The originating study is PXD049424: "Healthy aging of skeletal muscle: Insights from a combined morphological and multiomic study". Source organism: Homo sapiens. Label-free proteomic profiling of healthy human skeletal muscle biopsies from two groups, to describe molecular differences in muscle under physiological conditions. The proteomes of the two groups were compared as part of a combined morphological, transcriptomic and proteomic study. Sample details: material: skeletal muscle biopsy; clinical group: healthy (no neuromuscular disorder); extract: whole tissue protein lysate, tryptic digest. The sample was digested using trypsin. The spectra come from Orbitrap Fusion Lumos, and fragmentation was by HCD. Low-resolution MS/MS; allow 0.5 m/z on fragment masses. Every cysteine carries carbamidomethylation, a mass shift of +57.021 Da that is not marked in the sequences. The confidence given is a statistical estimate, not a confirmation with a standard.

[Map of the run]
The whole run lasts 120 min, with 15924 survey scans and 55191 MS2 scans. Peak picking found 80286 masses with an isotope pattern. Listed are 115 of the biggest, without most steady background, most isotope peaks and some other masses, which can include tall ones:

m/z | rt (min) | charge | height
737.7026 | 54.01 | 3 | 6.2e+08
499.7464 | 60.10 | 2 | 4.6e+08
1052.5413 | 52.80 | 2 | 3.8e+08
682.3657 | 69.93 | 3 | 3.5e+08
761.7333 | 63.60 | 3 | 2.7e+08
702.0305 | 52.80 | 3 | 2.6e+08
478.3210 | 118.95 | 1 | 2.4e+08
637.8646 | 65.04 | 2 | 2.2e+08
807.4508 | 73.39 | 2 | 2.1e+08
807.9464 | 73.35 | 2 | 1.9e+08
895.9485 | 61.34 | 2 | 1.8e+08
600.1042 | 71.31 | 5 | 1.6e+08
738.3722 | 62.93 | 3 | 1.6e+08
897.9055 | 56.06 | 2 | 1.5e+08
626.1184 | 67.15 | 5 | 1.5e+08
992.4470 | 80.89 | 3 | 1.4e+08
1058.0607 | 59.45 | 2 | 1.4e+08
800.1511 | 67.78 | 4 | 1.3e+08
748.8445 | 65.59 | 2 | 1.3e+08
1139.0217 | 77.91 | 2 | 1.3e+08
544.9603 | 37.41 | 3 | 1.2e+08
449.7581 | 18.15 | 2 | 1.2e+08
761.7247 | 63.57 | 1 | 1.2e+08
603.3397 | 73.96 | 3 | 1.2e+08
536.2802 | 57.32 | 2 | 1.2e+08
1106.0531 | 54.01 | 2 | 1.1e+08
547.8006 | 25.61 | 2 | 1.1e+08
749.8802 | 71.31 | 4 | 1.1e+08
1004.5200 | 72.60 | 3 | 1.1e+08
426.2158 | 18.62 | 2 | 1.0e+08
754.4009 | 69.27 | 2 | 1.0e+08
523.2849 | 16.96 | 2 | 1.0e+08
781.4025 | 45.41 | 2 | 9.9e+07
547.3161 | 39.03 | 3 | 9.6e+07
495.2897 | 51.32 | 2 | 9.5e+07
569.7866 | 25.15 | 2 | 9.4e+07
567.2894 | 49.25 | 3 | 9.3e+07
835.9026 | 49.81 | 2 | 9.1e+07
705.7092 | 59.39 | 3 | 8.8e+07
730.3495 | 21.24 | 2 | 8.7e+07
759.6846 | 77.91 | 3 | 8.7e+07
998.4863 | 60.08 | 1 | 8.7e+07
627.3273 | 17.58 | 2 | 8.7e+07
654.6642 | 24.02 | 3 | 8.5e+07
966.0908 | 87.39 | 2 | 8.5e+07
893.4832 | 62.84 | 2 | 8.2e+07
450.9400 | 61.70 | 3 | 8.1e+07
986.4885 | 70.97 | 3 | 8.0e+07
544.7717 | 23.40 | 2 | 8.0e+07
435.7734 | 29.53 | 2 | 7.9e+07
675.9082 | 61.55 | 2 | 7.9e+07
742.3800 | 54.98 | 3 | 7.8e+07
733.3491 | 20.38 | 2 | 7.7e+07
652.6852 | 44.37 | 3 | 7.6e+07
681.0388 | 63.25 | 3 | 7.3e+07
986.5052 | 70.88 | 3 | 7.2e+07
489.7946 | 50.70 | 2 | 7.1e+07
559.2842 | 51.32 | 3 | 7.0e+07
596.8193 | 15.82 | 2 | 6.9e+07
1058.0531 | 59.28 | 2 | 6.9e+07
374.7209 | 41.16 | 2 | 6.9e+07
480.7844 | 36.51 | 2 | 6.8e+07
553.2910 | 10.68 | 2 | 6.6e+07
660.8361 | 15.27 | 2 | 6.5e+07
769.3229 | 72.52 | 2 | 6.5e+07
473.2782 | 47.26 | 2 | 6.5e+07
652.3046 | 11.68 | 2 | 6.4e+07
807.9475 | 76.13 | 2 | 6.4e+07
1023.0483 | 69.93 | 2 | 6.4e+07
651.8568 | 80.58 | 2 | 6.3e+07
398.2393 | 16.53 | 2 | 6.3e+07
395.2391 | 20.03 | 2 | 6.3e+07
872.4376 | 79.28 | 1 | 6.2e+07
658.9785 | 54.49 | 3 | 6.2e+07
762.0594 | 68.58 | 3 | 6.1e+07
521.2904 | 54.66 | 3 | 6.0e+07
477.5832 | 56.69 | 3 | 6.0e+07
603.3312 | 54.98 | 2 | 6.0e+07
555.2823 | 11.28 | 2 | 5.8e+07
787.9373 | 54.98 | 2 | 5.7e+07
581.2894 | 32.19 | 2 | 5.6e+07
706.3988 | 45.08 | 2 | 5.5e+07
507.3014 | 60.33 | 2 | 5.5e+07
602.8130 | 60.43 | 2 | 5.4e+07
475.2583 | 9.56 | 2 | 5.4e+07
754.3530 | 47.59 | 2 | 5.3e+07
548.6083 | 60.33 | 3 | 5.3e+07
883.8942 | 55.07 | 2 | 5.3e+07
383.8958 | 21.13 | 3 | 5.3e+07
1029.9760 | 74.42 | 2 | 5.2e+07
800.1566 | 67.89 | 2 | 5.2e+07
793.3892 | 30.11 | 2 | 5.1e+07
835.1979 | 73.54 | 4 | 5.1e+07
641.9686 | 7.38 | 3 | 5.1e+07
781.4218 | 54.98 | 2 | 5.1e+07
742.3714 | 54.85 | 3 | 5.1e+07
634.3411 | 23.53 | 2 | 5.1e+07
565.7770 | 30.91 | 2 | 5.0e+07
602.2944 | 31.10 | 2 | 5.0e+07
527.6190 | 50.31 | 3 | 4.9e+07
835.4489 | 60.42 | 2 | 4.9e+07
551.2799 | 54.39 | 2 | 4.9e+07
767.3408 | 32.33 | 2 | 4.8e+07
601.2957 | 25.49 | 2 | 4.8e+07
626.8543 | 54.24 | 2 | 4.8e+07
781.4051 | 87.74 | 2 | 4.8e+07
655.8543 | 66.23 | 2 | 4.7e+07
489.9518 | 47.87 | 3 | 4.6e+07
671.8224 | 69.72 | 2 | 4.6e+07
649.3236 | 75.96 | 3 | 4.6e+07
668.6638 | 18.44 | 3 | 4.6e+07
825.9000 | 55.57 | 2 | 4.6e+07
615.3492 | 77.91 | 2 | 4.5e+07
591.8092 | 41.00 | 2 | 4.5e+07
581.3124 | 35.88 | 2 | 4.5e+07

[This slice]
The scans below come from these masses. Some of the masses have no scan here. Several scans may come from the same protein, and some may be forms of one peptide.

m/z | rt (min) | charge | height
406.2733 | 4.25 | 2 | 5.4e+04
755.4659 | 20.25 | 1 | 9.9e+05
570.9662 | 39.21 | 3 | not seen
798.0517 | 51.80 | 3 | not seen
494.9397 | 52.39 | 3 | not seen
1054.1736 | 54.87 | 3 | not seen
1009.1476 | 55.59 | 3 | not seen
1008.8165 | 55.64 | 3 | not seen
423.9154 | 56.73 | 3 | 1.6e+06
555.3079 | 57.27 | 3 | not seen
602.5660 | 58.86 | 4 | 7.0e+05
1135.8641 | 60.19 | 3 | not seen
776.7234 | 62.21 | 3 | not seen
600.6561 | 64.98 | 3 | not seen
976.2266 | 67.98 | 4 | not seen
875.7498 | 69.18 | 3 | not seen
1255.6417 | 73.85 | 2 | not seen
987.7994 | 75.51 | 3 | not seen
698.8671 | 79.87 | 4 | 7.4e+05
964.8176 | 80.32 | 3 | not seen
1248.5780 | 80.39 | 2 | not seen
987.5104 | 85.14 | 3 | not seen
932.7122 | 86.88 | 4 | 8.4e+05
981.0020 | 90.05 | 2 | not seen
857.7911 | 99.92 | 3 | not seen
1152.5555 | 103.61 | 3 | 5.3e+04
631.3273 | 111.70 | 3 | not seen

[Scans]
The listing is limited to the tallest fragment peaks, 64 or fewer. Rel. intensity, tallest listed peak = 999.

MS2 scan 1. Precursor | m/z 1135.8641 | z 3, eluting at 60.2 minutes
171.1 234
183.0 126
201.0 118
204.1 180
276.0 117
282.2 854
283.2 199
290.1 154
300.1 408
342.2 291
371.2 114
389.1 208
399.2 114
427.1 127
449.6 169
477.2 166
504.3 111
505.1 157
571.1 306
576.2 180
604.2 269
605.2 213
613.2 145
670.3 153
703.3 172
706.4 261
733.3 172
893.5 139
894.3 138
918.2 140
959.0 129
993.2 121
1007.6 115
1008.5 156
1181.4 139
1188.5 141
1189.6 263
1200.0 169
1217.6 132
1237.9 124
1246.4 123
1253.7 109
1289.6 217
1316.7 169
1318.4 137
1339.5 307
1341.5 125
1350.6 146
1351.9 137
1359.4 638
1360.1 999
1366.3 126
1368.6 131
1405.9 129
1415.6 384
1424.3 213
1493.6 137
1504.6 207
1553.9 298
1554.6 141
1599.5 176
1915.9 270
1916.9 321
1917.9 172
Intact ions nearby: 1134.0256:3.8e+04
Suggested sequence: VTVVCEPEDYVVVSTEMQSSESKDTSLETR with an M+1 precursor
Confidence in the match: toss-up, 45%
Lower-ranked matches: VTVVCEPEDYVVVSTEMQ[+0.9840]SSESKDTSLETR - toss-up, 40%; something else - long shot, 15%
A deamidated peptide is hard to tell from a heavier isotope of the unmodified one.
Source protein: Bifunctional purine biosynthesis protein ATIC (ATIC, P31939)
Labelled peaks for the leading candidate: 282.2 b3-H2O, 1359.4 y24++, 300.1 b3, 1916.9 y17 isotope, 1339.5 y12, 1915.9 y17, 706.4 y6, 1008.5 y18++, 670.3 y12++ or b6-H2O, 1188.5 y21++, 183.0 b2-H2O, 1341.5 b24-NH3++ or b24-H2O++, 1246.4 y22++, 201.0 b2, 276.0 y2, 399.2 b4, 371.2 a4

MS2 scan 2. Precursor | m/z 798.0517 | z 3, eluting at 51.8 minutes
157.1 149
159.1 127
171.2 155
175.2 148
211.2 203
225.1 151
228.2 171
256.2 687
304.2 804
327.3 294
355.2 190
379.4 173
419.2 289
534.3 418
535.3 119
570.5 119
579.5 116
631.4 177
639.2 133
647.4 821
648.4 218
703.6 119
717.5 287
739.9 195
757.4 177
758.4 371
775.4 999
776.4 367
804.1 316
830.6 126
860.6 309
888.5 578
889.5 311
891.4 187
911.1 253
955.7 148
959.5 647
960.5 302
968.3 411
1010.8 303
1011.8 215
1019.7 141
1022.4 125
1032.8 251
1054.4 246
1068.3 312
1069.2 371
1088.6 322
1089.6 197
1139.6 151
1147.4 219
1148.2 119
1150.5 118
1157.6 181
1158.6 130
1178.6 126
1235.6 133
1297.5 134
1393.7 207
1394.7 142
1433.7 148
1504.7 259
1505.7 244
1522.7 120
Suggested sequence: VGVVQYSHEGTFEAIQLDDER
Confidence in the match: near certain, 99%
Source protein: Collagen alpha-2(VI) chain (COL6A2, P12110)
Labelled peaks: 775.4 y6, 647.4 y5, 304.2 y2, 256.2 b3, 959.5 y8, 888.5 y7, 534.3 y4, 758.4 y6-NH3, 1069.2 y18++, 776.4 y6 isotope, 1088.6 y9, 889.5 y7 isotope, 960.5 y8 isotope, 327.3 a4, 419.2 y3, 717.5 b13++, 1504.7 b14 or y13-H2O, 1147.4 y20++, 648.4 y5 isotope, 1393.7 y12, 1089.6 y9 isotope, 355.2 b4, 1157.6 b11, 757.4 y6-H2O, 228.2 a3, 1139.6 b11-H2O, 157.1 b2, 1433.7 b13, 175.2 y1, 955.7 y16++, 1394.7 y12 isotope, 1019.7 y17++, 1235.6 y10, 1158.6 b11 isotope, 830.6 y14++, 1522.7 y13, 535.3 y4 isotope, 570.5 b11-H2O++, 579.5 b11++

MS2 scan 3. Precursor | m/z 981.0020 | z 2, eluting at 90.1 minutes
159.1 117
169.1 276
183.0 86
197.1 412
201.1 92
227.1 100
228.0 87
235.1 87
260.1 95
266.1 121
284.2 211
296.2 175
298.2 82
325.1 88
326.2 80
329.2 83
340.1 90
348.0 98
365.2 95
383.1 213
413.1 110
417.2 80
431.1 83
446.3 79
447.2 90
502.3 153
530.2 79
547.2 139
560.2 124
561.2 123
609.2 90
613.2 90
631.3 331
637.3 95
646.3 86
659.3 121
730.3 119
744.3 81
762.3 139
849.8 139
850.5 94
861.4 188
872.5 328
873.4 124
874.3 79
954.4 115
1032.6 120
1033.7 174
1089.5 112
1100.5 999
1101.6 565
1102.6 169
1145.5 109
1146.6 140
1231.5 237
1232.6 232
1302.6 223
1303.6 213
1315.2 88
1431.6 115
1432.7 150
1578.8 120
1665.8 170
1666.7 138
Suggested sequence: VPVSFEAMPMPEVTWLK
Confidence in the match: near certain, 99%
Source protein: Immunoglobulin-like and fibronectin type III domain-containing protein 1 (IGFN1, Q86VF2)
Labelled peaks: 1100.5 y9, 1101.6 y9 isotope, 197.1 b2, 631.3 a6, 872.5 y7, 169.1 a2, 1231.5 y10, 1302.6 y11, 383.1 b4, 1303.6 y11 isotope, 861.4 b8, 296.2 b3, 1665.8 y14, 502.3 a5 or y8++, 547.2 y4, 1666.7 y14 isotope, 873.4 y7 isotope, 659.3 b6, 1578.8 y13, 730.3 b7, 159.1 imm. W, 1431.6 y12, 1089.5 b10, 365.2 b4-H2O, 260.1 y2, 646.3 y5, 446.3 y3

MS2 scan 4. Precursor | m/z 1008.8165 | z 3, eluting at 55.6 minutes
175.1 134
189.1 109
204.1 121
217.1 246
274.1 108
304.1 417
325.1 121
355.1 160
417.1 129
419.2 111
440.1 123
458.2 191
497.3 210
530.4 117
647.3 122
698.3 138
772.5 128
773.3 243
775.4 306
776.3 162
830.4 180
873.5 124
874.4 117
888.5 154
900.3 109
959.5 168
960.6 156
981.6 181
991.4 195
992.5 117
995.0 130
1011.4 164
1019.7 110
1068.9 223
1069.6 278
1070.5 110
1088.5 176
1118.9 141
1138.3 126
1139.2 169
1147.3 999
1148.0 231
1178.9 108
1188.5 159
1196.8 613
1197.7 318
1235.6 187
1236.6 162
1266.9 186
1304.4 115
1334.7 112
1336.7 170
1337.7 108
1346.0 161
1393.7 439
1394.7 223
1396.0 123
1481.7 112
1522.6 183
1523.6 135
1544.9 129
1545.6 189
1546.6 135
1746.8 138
Suggested sequence: SETGTRVGVVQYSHEGTFEAIQLDDER with an M+1 precursor
Confidence in the match: very likely, 95%
Source protein: Collagen alpha-2(VI) chain (COL6A2, P12110)
Labelled peaks: 1147.3 y20++, 1196.8 y21++, 1393.7 y12, 304.1 y2, 775.4 y6, 217.1 b2, 1068.9 y18++ or b20++, 1394.7 y12 isotope, 458.2 b5-H2O, 1235.6 y10, 1522.6 y13, 830.4 y14++, 1088.5 y9, 1336.7 y11, 959.5 y8, 1236.6 y10 isotope, 776.3 y6 isotope, 888.5 y7, 1118.9 y19++, 1746.8 y15, 1523.6 y13 isotope, 175.1 y1, 647.3 y5, 419.2 y3, 1019.7 y17++, 189.1 a2, 1337.7 y11 isotope

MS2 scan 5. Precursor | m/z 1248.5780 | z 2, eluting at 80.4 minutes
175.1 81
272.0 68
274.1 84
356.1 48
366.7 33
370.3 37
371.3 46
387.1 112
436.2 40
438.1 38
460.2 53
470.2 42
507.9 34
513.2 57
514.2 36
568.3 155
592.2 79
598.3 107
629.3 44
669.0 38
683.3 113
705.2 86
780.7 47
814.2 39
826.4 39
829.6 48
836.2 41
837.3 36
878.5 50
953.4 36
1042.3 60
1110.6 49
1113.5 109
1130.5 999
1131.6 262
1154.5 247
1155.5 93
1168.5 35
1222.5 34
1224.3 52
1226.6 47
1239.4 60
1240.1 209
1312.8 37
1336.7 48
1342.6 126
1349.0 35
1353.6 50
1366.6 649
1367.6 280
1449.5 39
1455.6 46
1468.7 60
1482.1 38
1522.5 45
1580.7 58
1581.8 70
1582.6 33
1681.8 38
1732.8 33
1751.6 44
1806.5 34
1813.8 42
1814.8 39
Suggested sequence: RDDLEMAALDPDLENDDFFVR
Confidence in the match: near certain, 99%
Source protein: LIM domain only protein 7 (LMO7, Q8WWI1)
Labelled peaks: 1130.5 b10, 1366.6 y11, 1367.6 y11 isotope, 1131.6 b10 isotope, 1154.5 y9, 568.3 y4, 1342.6 b12, 683.3 y5, 387.1 b3, 1155.5 y9 isotope, 274.1 y2, 175.1 y1, 272.0 b2, 1455.6 b13, 629.3 b5, 1813.8 b16, 814.2 b7-NH3, 1814.8 b16 isotope, 1681.8 b15-NH3

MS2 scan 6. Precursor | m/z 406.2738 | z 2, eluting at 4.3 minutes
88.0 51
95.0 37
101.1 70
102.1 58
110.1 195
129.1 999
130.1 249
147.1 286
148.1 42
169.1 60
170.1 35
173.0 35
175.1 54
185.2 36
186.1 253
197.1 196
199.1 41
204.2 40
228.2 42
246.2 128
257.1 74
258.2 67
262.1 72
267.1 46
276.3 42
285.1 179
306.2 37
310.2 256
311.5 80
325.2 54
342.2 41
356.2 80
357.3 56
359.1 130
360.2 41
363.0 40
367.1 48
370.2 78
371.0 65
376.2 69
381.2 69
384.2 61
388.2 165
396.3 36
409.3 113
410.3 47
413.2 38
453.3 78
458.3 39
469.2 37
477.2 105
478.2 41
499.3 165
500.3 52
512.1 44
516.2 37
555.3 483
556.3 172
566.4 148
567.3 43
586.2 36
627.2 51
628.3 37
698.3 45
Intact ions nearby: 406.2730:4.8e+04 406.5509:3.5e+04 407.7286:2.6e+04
Suggested sequence: AGKPVIVK
Confidence in the match: near certain, 99%
Source protein: Immunoglobulin-like and fibronectin type III domain-containing protein 1 (IGFN1, Q86VF2)
Labelled peaks: 129.1 b2 or y1-H2O, 555.3 y5, 147.1 y1, 556.3 y5 isotope, 566.4 b6, 359.1 y3, 246.2 y2, 453.3 b5, 257.1 b3, 101.1 a2, 567.3 b6 isotope, 228.2 y2-H2O, 360.2 y3 isotope, 458.3 y4

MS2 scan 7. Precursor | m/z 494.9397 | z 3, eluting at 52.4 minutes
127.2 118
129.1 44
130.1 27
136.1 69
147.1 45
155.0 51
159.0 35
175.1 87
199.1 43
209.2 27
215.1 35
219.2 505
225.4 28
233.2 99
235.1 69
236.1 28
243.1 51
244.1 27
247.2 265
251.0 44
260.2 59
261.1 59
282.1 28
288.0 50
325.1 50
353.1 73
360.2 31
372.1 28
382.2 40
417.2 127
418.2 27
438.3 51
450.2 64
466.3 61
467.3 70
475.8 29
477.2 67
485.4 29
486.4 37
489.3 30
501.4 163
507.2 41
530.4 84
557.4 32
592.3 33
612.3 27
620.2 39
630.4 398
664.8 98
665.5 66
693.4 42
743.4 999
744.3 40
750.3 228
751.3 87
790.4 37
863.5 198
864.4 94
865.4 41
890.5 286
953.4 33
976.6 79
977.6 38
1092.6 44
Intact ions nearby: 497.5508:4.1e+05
Suggested sequence: GPGSAHILGYLIER
Confidence in the match: near certain, 99%
Source protein: Immunoglobulin-like and fibronectin type III domain-containing protein 1 (IGFN1, Q86VF2)
Labelled peaks: 750.3 y6, 863.5 y7, 417.2 y3, 127.2 a2, 664.8 y12++, 864.4 y7 isotope, 751.3 y6 isotope, 175.1 y1, 530.4 y4, 976.6 y8, 136.1 imm. Y, 477.2 b10++, 155.0 b2, 693.4 y5, 507.2 b6, 620.2 b7, 977.6 y8 isotope, 790.4 b9, 953.4 b10, 557.4 y9++, 418.2 y3 isotope

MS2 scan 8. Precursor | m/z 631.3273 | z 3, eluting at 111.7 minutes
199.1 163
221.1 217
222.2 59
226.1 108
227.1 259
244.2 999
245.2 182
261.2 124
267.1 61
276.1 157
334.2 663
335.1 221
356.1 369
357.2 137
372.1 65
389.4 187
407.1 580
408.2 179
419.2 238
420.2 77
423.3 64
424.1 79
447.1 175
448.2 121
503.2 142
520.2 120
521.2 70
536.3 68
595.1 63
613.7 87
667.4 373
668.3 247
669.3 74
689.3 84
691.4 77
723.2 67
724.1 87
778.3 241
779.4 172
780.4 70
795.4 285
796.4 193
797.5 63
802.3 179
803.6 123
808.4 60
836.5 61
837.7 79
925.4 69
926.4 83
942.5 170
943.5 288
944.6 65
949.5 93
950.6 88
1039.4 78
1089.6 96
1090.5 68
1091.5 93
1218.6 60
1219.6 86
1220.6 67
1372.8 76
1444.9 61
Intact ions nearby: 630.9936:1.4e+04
Suggested sequence: YGLIPEEFFQFLYPK with an M+1 precursor
Confidence in the match: very likely, 90%
Source protein: ATP synthase peripheral stalk subunit b, mitochondrial (ATP5PB, P24539)
Labelled peaks: 244.2 y2, 334.2 b3, 407.1 y3, 667.4 y5, 795.4 y6, 227.1 y2-NH3, 221.1 b2, 802.3 b7, 408.2 y3 isotope, 447.1 b4, 942.5 y7, 261.2 y4++, 520.2 y4, 226.1 y2-H2O, 1089.6 y8, 949.5 b8, 925.4 y7-NH3, 536.3 y8-H2O++, 1090.5 y8 isotope, 723.2 y11++, 1444.9 y11, 1218.6 y9

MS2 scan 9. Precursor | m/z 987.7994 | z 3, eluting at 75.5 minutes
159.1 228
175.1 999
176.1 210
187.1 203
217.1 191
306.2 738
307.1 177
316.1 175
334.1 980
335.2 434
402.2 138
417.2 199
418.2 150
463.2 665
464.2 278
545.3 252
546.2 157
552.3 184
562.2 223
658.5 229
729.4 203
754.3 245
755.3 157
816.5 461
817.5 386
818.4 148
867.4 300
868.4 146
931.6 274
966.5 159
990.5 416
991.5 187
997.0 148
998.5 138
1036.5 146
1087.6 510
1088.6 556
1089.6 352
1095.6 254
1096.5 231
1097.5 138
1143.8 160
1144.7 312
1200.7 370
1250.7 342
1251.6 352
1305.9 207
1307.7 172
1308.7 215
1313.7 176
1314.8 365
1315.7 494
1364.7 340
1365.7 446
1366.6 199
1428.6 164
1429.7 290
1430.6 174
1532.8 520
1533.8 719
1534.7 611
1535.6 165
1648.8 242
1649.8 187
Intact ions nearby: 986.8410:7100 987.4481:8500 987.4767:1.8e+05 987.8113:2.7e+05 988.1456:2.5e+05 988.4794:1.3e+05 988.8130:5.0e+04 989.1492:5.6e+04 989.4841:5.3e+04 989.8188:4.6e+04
Suggested sequence: FWEVISDEHGIDPAGGYVGDSALQLER with an M+1 precursor
Confidence in the match: long shot, 30%
Lower-ranked matches: something else - likely, 70%
Source protein: Tubulin beta-6 chain (TUBB6, Q9BUF5), if the peptide is right
Labelled peaks: 175.1 y1, 334.1 b2, 306.2 a2, 463.2 b3, 1532.8 y15, 1087.6 y10, 816.5 y7, 1250.7 y11, 1364.7 y13, 464.2 b3 isotope, 931.6 y8, 545.3 y4, 754.3 b13-H2O++, 658.5 y5, 159.1 imm. W, 562.2 b4, 729.4 y6, 417.2 y3, 1313.7 b11, 316.1 b2-H2O, 1307.7 y12, 1428.6 b12, 1143.8 y22++

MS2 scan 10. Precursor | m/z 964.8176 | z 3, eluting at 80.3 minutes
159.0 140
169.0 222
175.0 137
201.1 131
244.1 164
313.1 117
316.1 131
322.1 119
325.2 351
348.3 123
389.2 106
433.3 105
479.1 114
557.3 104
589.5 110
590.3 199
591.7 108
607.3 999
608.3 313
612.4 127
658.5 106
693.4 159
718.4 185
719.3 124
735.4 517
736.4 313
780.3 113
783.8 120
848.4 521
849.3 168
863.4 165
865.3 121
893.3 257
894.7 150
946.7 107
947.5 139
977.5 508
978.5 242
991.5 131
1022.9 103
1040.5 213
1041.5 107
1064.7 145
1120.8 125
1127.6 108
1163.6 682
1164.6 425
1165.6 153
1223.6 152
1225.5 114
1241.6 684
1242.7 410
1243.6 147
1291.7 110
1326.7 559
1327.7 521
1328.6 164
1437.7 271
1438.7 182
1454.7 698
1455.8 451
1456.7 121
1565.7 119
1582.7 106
Suggested sequence: KASYSGVSLFSNPVQYWEIQPSTFR with an M+1 precursor
Confidence in the match: very likely, 85%
Lower-ranked matches: something else - long shot, 15%
Source protein: Decorin (DCN, P07585)
Labelled peaks: 607.3 y5, 1454.7 y11, 1241.6 b12, 1163.6 y9, 1326.7 y10, 1327.7 y10 isotope, 848.4 y7, 735.4 y6, 977.5 y8, 1455.8 y11 isotope, 1164.6 y9 isotope, 1242.7 b12 isotope, 608.3 y5 isotope, 736.4 y6 isotope, 1437.7 b14, 893.3 b9, 978.5 y8 isotope, 1040.5 b10, 590.3 y5-NH3, 718.4 y6-NH3, 1438.7 b14 isotope, 849.3 y7 isotope, 693.4 b7, 1223.6 b12-H2O, 159.0 imm. W, 175.0 y1, 612.4 b12-H2O++, 865.3 b16++, 783.8 b15++, 1565.7 b15, 322.1 y2, 780.3 b8, 1127.6 b11, 1041.5 b10 isotope, 1022.9 b18++

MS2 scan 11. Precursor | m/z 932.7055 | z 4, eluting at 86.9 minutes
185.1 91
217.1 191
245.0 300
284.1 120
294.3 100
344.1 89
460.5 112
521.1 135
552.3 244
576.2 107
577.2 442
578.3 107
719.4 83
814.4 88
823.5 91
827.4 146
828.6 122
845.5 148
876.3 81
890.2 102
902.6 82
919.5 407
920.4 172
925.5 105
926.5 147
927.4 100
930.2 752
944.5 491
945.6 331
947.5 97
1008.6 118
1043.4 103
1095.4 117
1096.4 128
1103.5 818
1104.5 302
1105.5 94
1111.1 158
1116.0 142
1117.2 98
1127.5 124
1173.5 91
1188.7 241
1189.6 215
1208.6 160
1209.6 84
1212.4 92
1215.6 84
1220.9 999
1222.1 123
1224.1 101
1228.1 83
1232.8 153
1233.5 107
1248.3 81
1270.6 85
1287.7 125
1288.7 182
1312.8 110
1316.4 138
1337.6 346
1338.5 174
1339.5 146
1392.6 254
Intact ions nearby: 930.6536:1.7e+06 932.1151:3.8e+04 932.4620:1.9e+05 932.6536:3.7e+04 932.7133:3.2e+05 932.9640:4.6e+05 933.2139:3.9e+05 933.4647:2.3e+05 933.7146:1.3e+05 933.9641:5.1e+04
Suggested sequence: KIGYNPATVPFVPISGWHGDN[+0.9840]MLEPSPNMPWFK
Confidence in the match: toss-up, 60%
Lower-ranked matches: KIGYNPATVPFVPISGWHGDNMLEPSPN[+0.9840]MPWFK - long shot, 10%; something else - long shot, 30%
These differ only in where the modification sits.
Source protein: Elongation factor 1-alpha 2 (EEF1A2, Q05639), if the peptide is right
Labelled peaks for the leading candidate: 1220.9 y21++, 1103.5 y9, 944.5 b9, 577.2 y4, 919.5 y7, 945.6 b9 isotope, 1104.5 y9 isotope, 1392.6 y24++, 552.3 y9++, 1188.7 b11, 1189.6 b11 isotope, 920.4 y7 isotope, 1232.8 y10, 845.5 b8, 926.5 b9-H2O, 1116.0 y19++, 1287.7 b12, 460.5 y7++, 576.2 b5, 578.3 y4 isotope, 294.3 y2, 927.4 b9-H2O isotope, 1270.6 y22++ or b12-NH3, 1215.6 y10-NH3

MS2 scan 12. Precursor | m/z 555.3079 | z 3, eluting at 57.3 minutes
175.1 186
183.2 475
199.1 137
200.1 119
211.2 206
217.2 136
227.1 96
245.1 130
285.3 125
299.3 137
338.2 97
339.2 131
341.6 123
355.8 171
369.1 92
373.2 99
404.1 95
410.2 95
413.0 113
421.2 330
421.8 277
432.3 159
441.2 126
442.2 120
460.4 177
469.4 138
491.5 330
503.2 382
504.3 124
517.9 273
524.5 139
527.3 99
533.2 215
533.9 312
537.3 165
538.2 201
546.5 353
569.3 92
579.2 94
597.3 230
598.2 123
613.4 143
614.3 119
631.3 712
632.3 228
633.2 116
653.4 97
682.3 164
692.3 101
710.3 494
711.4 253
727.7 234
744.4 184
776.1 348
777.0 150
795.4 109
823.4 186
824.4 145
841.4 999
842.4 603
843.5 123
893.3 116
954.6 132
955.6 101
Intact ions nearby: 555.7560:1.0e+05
Suggested sequence: IPFQSHLPIQAAWR
Confidence in the match: near certain, 99%
Source protein: Immunoglobulin-like and fibronectin type III domain-containing protein 1 (IGFN1, Q86VF2)
Labelled peaks: 841.4 y7, 631.3 y5, 842.4 y7 isotope, 710.3 b6, 183.2 a2, 503.2 y4, 546.5 y9++, 776.1 y13++, 421.2 y7++, 711.4 b6 isotope, 727.7 y12++, 632.3 y5 isotope, 211.2 b2, 175.1 y1, 823.4 b7, 744.4 y6, 355.8 b6++, 682.3 a6, 432.3 y3, 954.6 y8, 504.3 y4 isotope, 692.3 b6-H2O, 955.6 y8 isotope

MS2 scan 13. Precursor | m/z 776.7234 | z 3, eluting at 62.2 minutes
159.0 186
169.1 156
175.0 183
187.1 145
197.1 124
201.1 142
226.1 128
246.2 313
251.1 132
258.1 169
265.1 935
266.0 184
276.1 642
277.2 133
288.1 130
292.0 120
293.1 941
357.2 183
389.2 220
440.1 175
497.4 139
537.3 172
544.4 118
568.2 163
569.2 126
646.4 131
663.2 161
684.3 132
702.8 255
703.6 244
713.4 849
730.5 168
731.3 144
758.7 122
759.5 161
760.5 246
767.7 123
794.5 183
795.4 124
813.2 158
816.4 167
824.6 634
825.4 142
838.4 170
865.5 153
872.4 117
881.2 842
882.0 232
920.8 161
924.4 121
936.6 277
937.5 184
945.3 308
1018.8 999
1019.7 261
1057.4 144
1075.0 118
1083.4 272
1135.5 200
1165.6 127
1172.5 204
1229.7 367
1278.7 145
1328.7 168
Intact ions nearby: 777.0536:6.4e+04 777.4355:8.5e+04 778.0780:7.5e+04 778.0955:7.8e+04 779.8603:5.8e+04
Suggested sequence: YEFQIQDLRPEDSGIYQVK
Confidence in the match: near certain, 99%
Source protein: Immunoglobulin-like and fibronectin type III domain-containing protein 1 (IGFN1, Q86VF2)
Labelled peaks: 1018.8 y17++, 293.1 b2, 265.1 a2, 881.2 y15++, 824.6 y14++, 246.2 y2, 945.3 y16++, 702.8 y12++, 760.5 y13++, 1135.5 y10, 794.5 y7, 357.2 y3-NH3, 440.1 b3, 537.3 y4, 568.2 b4 or y10++, 924.4 b7

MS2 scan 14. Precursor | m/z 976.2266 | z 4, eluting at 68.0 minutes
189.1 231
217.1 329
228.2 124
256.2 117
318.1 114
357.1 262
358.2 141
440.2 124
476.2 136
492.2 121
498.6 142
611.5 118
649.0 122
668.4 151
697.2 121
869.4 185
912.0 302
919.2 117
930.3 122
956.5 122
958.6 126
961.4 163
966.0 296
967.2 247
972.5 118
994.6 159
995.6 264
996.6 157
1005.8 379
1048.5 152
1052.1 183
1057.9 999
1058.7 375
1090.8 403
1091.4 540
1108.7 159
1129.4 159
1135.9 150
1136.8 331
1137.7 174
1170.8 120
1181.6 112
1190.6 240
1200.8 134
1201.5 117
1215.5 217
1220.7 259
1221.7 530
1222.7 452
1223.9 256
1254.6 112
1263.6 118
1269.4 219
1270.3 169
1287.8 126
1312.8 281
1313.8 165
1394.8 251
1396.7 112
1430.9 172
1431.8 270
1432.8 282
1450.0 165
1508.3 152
Suggested sequence: SETGTRVGVVQYSHEGTFEAIQLDDERIDSLSSFK with an M+1 precursor
Confidence in the match: toss-up, 40%
Lower-ranked matches: SETGTR[+0.9840]VGVVQYSHEGTFEAIQLDDERIDSLSSFK - long shot, 30%; SETGTRVGVVQ[+0.9840]YSHEGTFEAIQLDDERIDSLSSFK - long shot, 5%; SETGTRVGVVQYSHEGTFEAIQ[+0.9840]LDDERIDSLSSFK - long shot, 5%; something else - long shot, 20%
Source protein: Collagen alpha-2(VI) chain (COL6A2, P12110)
Labelled peaks for the leading candidate: 1057.9 y28+++, 1090.8 y29+++, 1005.8 y26+++, 217.1 b2, 1312.8 y23++, 357.1 b4-H2O, 189.1 a2, 1269.4 y22++, 869.4 b9-H2O or b24+++, 668.4 y6, 476.2 b5, 1200.8 y21++, 958.6 a10, 649.0 y11++, 919.2 y16++, 318.1 b3, 1181.6 y10

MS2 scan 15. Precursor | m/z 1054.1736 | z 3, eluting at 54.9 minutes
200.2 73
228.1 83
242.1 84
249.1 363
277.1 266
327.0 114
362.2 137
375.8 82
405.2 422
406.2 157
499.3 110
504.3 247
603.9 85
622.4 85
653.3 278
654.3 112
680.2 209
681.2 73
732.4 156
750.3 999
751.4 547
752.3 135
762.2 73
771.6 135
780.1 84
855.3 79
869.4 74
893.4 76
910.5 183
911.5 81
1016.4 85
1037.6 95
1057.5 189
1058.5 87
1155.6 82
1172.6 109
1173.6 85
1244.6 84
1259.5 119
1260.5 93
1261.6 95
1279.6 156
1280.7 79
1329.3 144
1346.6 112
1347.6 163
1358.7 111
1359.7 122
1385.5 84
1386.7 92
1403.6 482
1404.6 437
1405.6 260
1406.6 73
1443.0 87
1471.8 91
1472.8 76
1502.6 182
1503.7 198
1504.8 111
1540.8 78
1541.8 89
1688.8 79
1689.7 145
Suggested sequence: YIQVVYLHNNN[+0.9840]ISVVGSSDFCPPGHNTK
Confidence in the match: toss-up, 60%
Lower-ranked matches: YIQVVYLHN[+0.9840]NNISVVGSSDFCPPGHNTK - long shot, 10%; YIQVVYLHNN[+0.9840]NISVVGSSDFCPPGHNTK - long shot, 5%; something else - long shot, 25%
These differ only in where the modification sits.
Source protein: Decorin (DCN, P07585), if the peptide is right
Labelled peaks for the leading candidate: 750.3 y7, 751.4 y7 isotope, 1403.6 y13, 1404.6 y13 isotope, 405.2 b3, 249.1 a2, 653.3 y6, 277.1 b2, 504.3 b4, 1503.7 y14 isotope, 1057.5 y9, 910.5 y8, 1502.6 y14, 406.2 b3 isotope, 1279.6 y23++, 732.4 y7-H2O, 1329.3 y24++, 362.2 y3, 1359.7 b11, 1259.5 y11, 654.3 y6 isotope, 1346.6 y12, 499.3 y4, 1172.6 y10, 1260.5 y11 isotope, 1541.8 b13-H2O, 1443.0 y26++, 1058.5 y9 isotope, 1173.6 y10 isotope, 1016.4 y19++ or b8, 1385.5 y13-H2O, 1244.6 b10, 375.8 y7++, 911.5 y8 isotope, 1688.8 y16, 1472.8 b12, 893.4 y8-NH3

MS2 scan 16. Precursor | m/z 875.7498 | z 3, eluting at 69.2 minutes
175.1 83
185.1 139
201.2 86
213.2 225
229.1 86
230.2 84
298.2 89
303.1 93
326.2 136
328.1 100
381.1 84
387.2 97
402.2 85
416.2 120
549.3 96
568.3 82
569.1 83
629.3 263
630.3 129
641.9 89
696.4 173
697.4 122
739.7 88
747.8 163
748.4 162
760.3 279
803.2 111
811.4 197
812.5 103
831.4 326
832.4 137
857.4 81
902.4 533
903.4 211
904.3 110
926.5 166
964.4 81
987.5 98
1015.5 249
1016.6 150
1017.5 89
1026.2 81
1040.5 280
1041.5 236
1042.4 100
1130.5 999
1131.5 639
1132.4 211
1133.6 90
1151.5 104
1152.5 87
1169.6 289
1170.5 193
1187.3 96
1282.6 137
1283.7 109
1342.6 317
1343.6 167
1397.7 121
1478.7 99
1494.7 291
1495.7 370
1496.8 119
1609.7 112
Suggested sequence: RDDLEMAALDPDLENDDFFVRK with an M+1 precursor
Confidence in the match: near certain, 99%
Source protein: LIM domain only protein 7 (LMO7, Q8WWI1)
Labelled peaks: 1130.5 b10, 1131.5 b10 isotope, 902.4 b8, 831.4 b7, 1342.6 b12, 1494.7 y12, 1169.6 y9, 1040.5 y8, 760.3 b6, 629.3 b5, 1015.5 b9, 1041.5 y8 isotope, 903.4 b8 isotope, 811.4 y6, 1170.5 y9 isotope, 696.4 y5, 1343.6 b12 isotope, 926.5 y7, 747.8 y12++, 1016.6 b9 isotope, 1282.6 y10, 832.4 b7 isotope, 630.3 b5 isotope, 1397.7 y11, 416.2 b7++, 1609.7 y13, 1283.7 y10 isotope, 1151.5 y9-H2O, 812.5 y6 isotope, 987.5 a9, 387.2 b3, 549.3 y4, 303.1 y2, 641.9 y10++, 402.2 y3

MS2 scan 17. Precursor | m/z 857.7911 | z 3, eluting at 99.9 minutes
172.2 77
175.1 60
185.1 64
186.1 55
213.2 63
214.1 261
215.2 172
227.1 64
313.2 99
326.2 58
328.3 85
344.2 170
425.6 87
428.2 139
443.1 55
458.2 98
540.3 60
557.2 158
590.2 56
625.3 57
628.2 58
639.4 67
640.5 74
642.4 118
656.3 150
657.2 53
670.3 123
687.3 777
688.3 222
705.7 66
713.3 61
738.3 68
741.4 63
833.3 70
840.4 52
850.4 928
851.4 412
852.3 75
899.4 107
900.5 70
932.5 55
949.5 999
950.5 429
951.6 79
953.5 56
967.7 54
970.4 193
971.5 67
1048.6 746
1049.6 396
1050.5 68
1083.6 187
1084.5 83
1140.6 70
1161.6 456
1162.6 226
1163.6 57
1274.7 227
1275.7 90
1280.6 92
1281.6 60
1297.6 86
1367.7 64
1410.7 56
Suggested sequence: VNVDEVGGEALGR[+0.9840]LLVVYPWTQR
Confidence in the match: very likely, 90%
Source protein: Hemoglobin subunit beta (HBB, P68871) (or a close relative)
Labelled peaks: 949.5 y7, 850.4 y6, 687.3 y5, 1048.6 y8, 1161.6 y9, 950.5 y7 isotope, 851.4 y6 isotope, 1049.6 y8 isotope, 214.1 b2, 1274.7 y10, 1162.6 y9 isotope, 688.3 y5 isotope, 970.4 b10, 1083.6 b11, 344.2 y5++, 557.2 b5, 656.3 b6, 428.2 b4, 670.3 y5-NH3, 899.4 b9, 313.2 b3, 1280.6 b13-NH3, 1275.7 y10 isotope, 425.6 y6++, 1297.6 b13, 1084.5 b11 isotope, 1140.6 b12, 900.5 b9 isotope, 833.3 y6-NH3, 971.5 b10 isotope, 713.3 b7, 540.3 b5-NH3, 175.1 y1, 1281.6 b13-NH3 isotope, 1410.7 b14, 953.5 b10-NH3, 590.2 y4, 932.5 y7-NH3, 657.2 b6 isotope

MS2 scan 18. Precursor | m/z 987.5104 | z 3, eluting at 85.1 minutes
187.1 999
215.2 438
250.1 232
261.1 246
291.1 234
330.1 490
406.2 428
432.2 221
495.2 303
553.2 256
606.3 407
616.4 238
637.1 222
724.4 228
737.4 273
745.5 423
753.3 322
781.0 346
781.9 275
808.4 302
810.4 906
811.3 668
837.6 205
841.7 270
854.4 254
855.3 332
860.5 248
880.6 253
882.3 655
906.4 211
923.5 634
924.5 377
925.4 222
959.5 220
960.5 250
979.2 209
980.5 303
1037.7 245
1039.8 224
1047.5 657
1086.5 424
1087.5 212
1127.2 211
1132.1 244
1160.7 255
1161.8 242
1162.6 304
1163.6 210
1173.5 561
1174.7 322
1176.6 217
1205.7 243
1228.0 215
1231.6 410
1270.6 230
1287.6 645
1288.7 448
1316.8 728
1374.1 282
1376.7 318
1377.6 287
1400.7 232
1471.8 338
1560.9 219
Suggested sequence: TLDPADRLPGPAGDLALNSYLGFSIDSGK
Confidence in the match: very likely, 90%
Source protein: Integrin alpha-7 (ITGA7, Q13683)
Labelled peaks: 187.1 a2 or y2-NH3, 810.4 y8, 882.3 b8, 1287.6 y12, 923.5 y9, 1173.5 y11, 330.1 b3, 1288.7 y12 isotope, 215.2 b2, 406.2 y4, 1086.5 y10, 745.5 b15++, 606.3 y6, 924.5 y9 isotope, 781.0 b16++, 1471.8 y14, 753.3 y7, 1376.7 b14, 1377.6 b14 isotope, 1374.1 y27++, 841.7 y16-H2O++, 291.1 y3, 1400.7 y13, 1270.6 y12-NH3, 1560.9 b16, 1176.6 a12, 1087.5 y10 isotope, 906.4 y9-NH3, 837.6 b17++

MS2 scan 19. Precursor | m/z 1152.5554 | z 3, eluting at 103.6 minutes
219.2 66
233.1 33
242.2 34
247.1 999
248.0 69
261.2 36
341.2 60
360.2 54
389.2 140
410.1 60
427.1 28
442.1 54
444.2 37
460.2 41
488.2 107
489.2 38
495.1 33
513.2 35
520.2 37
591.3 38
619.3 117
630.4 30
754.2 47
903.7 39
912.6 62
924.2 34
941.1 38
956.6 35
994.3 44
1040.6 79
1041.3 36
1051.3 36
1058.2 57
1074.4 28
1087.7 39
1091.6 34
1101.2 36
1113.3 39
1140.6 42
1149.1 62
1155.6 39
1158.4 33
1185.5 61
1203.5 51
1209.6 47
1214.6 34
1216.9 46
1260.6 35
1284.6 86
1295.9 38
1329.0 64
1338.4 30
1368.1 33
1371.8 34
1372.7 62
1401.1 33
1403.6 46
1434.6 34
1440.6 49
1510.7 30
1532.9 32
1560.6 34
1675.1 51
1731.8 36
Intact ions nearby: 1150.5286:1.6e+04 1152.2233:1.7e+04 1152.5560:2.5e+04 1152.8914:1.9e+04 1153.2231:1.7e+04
Suggested sequence: VFLQMPSEQAAGLYAGQYVHSSFSGYLLYPM with an M+1 precursor
Confidence in the match: toss-up, 55%
Lower-ranked matches: something else - toss-up, 45%
Source protein: Collagen alpha-1(VIII) chain (COL8A1, P27658), if the peptide is right
Labelled peaks: 247.1 y2 or b2, 619.3 b5, 488.2 b4, 219.2 a2, 1372.7 b13, 1185.5 b11-NH3, 410.1 y3, 360.2 b3, 460.2 a4, 489.2 b4 isotope, 591.3 a5, 1401.1 b26-H2O++

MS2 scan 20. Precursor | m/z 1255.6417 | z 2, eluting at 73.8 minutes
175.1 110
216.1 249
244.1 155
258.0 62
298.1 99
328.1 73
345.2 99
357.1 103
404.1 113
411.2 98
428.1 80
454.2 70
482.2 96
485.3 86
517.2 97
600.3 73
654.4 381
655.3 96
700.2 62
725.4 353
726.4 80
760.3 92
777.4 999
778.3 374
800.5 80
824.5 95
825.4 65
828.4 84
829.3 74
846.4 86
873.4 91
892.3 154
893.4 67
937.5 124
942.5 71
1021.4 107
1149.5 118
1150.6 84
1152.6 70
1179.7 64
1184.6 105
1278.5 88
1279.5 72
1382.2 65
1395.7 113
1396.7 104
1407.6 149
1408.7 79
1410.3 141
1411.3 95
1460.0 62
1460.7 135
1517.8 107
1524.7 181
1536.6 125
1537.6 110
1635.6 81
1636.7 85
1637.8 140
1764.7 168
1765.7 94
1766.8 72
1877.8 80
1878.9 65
Suggested sequence: AVTSEGAGEALESEEILVAPEALPK
Confidence in the match: very likely, 90%
Source protein: Immunoglobulin-like and fibronectin type III domain-containing protein 1 (IGFN1, Q86VF2)
Labelled peaks: 654.4 y6, 725.4 y7, 1524.7 y14, 244.1 y2 or a3, 1637.8 y15, 1460.7 b15, 937.5 y9, 1395.7 y13, 1396.7 y13 isotope, 357.1 y3, 411.2 y4-NH3, 517.2 a6, 824.5 y8, 873.4 b10, 1877.8 y18-NH3, 726.4 y7 isotope, 1878.9 y18-NH3 isotope, 1179.7 y11

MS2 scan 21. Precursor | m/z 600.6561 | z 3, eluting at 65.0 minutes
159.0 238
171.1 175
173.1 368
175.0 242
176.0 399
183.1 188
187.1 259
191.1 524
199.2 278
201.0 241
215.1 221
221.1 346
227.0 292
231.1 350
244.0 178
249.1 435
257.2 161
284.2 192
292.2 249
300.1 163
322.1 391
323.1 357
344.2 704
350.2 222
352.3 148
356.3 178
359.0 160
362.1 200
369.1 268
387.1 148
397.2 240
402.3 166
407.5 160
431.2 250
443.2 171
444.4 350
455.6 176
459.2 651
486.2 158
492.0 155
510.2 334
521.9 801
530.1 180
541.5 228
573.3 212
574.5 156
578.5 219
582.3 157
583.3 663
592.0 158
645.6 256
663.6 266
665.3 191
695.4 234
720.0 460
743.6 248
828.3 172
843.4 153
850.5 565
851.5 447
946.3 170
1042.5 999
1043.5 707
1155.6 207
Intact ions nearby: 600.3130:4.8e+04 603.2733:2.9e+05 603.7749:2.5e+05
Suggested sequence: FTLLGILPGHEYHFR
Confidence in the match: near certain, 99%
Source protein: Immunoglobulin-like and fibronectin type III domain-containing protein 1 (IGFN1, Q86VF2)
Labelled peaks: 1042.5 y8, 521.9 y8++, 1043.5 y8 isotope, 344.2 b3-H2O, 459.2 y3, 720.0 y12++, 249.1 b2, 322.1 y2, 231.1 b2-H2O, 221.1 a2, 663.6 y11++, 175.0 y1, 578.5 y9++, 1155.6 y9, 362.1 b3

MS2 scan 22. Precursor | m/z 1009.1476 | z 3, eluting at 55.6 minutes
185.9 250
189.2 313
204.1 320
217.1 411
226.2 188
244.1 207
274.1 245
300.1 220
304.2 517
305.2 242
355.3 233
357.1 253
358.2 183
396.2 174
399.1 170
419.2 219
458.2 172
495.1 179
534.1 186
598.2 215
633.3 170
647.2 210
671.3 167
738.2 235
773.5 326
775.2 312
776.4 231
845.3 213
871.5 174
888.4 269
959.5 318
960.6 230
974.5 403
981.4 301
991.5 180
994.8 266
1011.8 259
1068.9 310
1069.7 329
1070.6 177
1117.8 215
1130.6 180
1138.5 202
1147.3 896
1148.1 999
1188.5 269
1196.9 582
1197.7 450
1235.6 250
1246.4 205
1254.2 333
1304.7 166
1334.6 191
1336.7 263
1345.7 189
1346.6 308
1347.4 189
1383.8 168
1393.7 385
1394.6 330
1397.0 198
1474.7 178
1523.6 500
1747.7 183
Suggested sequence: SETGTRVGVVQ[+0.9840]YSHEGTFEAIQLDDER with an M+1 precursor
Confidence in the match: likely, 65%
Lower-ranked matches: SETGTRVGVVQYSHEGTFEAIQLDDER with an M+2 precursor - long shot, 20%
A deamidated peptide is hard to tell from a heavier isotope of the unmodified one.
Source protein: Collagen alpha-2(VI) chain (COL6A2, P12110)
Labelled peaks for the leading candidate: 1147.3 y20++, 1196.9 y21++, 304.2 y2, 217.1 b2, 1393.7 y12, 1394.6 y12 isotope, 1069.7 y18++, 959.5 y8, 189.2 a2, 775.2 y6, 1068.9 b20++, 888.4 y7, 1336.7 y11, 357.1 b4-H2O, 1235.6 y10, 960.6 y8 isotope, 300.1 b3-H2O, 419.2 y3, 845.3 b16++, 647.2 y5, 1246.4 b23++, 1138.5 y20-H2O++, 534.1 y4, 871.5 y7-NH3, 458.2 b5-H2O

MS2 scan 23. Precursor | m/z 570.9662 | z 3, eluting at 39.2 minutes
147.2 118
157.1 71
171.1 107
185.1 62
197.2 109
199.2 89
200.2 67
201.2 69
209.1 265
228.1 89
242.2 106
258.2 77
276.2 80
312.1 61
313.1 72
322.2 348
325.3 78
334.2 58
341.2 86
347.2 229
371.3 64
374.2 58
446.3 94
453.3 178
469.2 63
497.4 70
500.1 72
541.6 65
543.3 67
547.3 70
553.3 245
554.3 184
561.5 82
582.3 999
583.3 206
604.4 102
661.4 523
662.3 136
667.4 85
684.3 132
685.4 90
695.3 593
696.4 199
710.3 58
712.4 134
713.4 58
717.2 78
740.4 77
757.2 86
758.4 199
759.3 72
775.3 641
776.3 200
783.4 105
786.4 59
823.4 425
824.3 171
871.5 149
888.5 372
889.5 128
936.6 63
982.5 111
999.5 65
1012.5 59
Suggested sequence: AHIMEIQLNGGTVAEK
Confidence in the match: near certain, 99%
Source protein: Ribosomal protein uL3-like (RPL3L, Q92901)
Labelled peaks: 582.3 b5, 775.3 y8, 695.3 b6 or y13++, 661.4 y7, 823.4 b7, 888.5 y9, 322.2 b3, 209.1 b2, 347.2 y3, 583.3 b5 isotope, 776.3 y8 isotope, 758.4 y8-NH3, 453.3 b4, 824.3 b7 isotope, 871.5 y9-NH3, 662.3 y7 isotope, 889.5 y9 isotope, 147.2 y1, 604.4 y6, 446.3 y4, 667.4 a6, 276.2 y2, 258.2 y2-H2O, 759.3 y8-NH3 isotope, 547.3 y5, 999.5 y10-NH3, 936.6 b8

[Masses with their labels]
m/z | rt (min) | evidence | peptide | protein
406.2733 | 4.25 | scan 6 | AGKPVIVK | IGFN1
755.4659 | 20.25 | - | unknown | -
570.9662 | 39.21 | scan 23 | AHIMEIQLNGGTVAEK | RPL3L
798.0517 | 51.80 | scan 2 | VGVVQYSHEGTFEAIQLDDER | COL6A2
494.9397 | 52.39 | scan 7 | GPGSAHILGYLIER | IGFN1
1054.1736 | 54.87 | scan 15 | YIQVVYLHNNN[+0.9840]ISVVGSSDFCPPGHNTK (uncertain) | DCN, if the peptide is right
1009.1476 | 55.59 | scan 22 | SETGTRVGVVQ[+0.9840]YSHEGTFEAIQLDDER with an M+1 precursor (uncertain) | COL6A2
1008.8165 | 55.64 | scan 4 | SETGTRVGVVQYSHEGTFEAIQLDDER with an M+1 precursor | COL6A2
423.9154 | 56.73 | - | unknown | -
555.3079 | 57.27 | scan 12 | IPFQSHLPIQAAWR | IGFN1
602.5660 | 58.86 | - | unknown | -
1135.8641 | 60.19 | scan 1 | VTVVCEPEDYVVVSTEMQSSESKDTSLETR with an M+1 precursor (uncertain) | ATIC
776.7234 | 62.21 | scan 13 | YEFQIQDLRPEDSGIYQVK | IGFN1
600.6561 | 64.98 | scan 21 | FTLLGILPGHEYHFR | IGFN1
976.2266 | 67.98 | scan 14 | SETGTRVGVVQYSHEGTFEAIQLDDERIDSLSSFK with an M+1 precursor (modification uncertain) | COL6A2
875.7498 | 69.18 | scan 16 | RDDLEMAALDPDLENDDFFVRK with an M+1 precursor | LMO7
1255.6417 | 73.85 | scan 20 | AVTSEGAGEALESEEILVAPEALPK | IGFN1
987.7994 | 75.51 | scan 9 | FWEVISDEHGIDPAGGYVGDSALQLER with an M+1 precursor (only a guess) | TUBB6, if the peptide is right
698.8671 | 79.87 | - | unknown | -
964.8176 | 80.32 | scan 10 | KASYSGVSLFSNPVQYWEIQPSTFR with an M+1 precursor | DCN
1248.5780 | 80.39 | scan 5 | RDDLEMAALDPDLENDDFFVR | LMO7
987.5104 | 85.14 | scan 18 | TLDPADRLPGPAGDLALNSYLGFSIDSGK | ITGA7
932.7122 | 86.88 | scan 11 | KIGYNPATVPFVPISGWHGDN[+0.9840]MLEPSPNMPWFK (uncertain) | EEF1A2, if the peptide is right
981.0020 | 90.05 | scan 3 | VPVSFEAMPMPEVTWLK | IGFN1
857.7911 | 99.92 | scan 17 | VNVDEVGGEALGR[+0.9840]LLVVYPWTQR | HBB (or a close relative)
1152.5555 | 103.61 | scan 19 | VFLQMPSEQAAGLYAGQYVHSSFSGYLLYPM with an M+1 precursor (uncertain) | COL8A1, if the peptide is right
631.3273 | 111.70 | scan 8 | YGLIPEEFFQFLYPK with an M+1 precursor | ATP5PB

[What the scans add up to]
- Scans 2, 4, 14 and 22: 3 peptides of Collagen alpha-2(VI) chain (COL6A2, P12110). These scans cover residues 654-688 of its 1019 residues.
- Scans 3, 6, 7, 12, 13, 20 and 21: 7 peptides of Immunoglobulin-like and fibronectin type III domain-containing protein 1 (IGFN1, Q86VF2). These scans cover residues 273-291, 562-583, 721-745, 769-782, 968-984 and 1099-1113 of its 1251 residues.
- Scans 5 and 16: 2 peptides of LIM domain only protein 7 (LMO7, Q8WWI1). These scans cover residues 498-519 of its 1683 residues.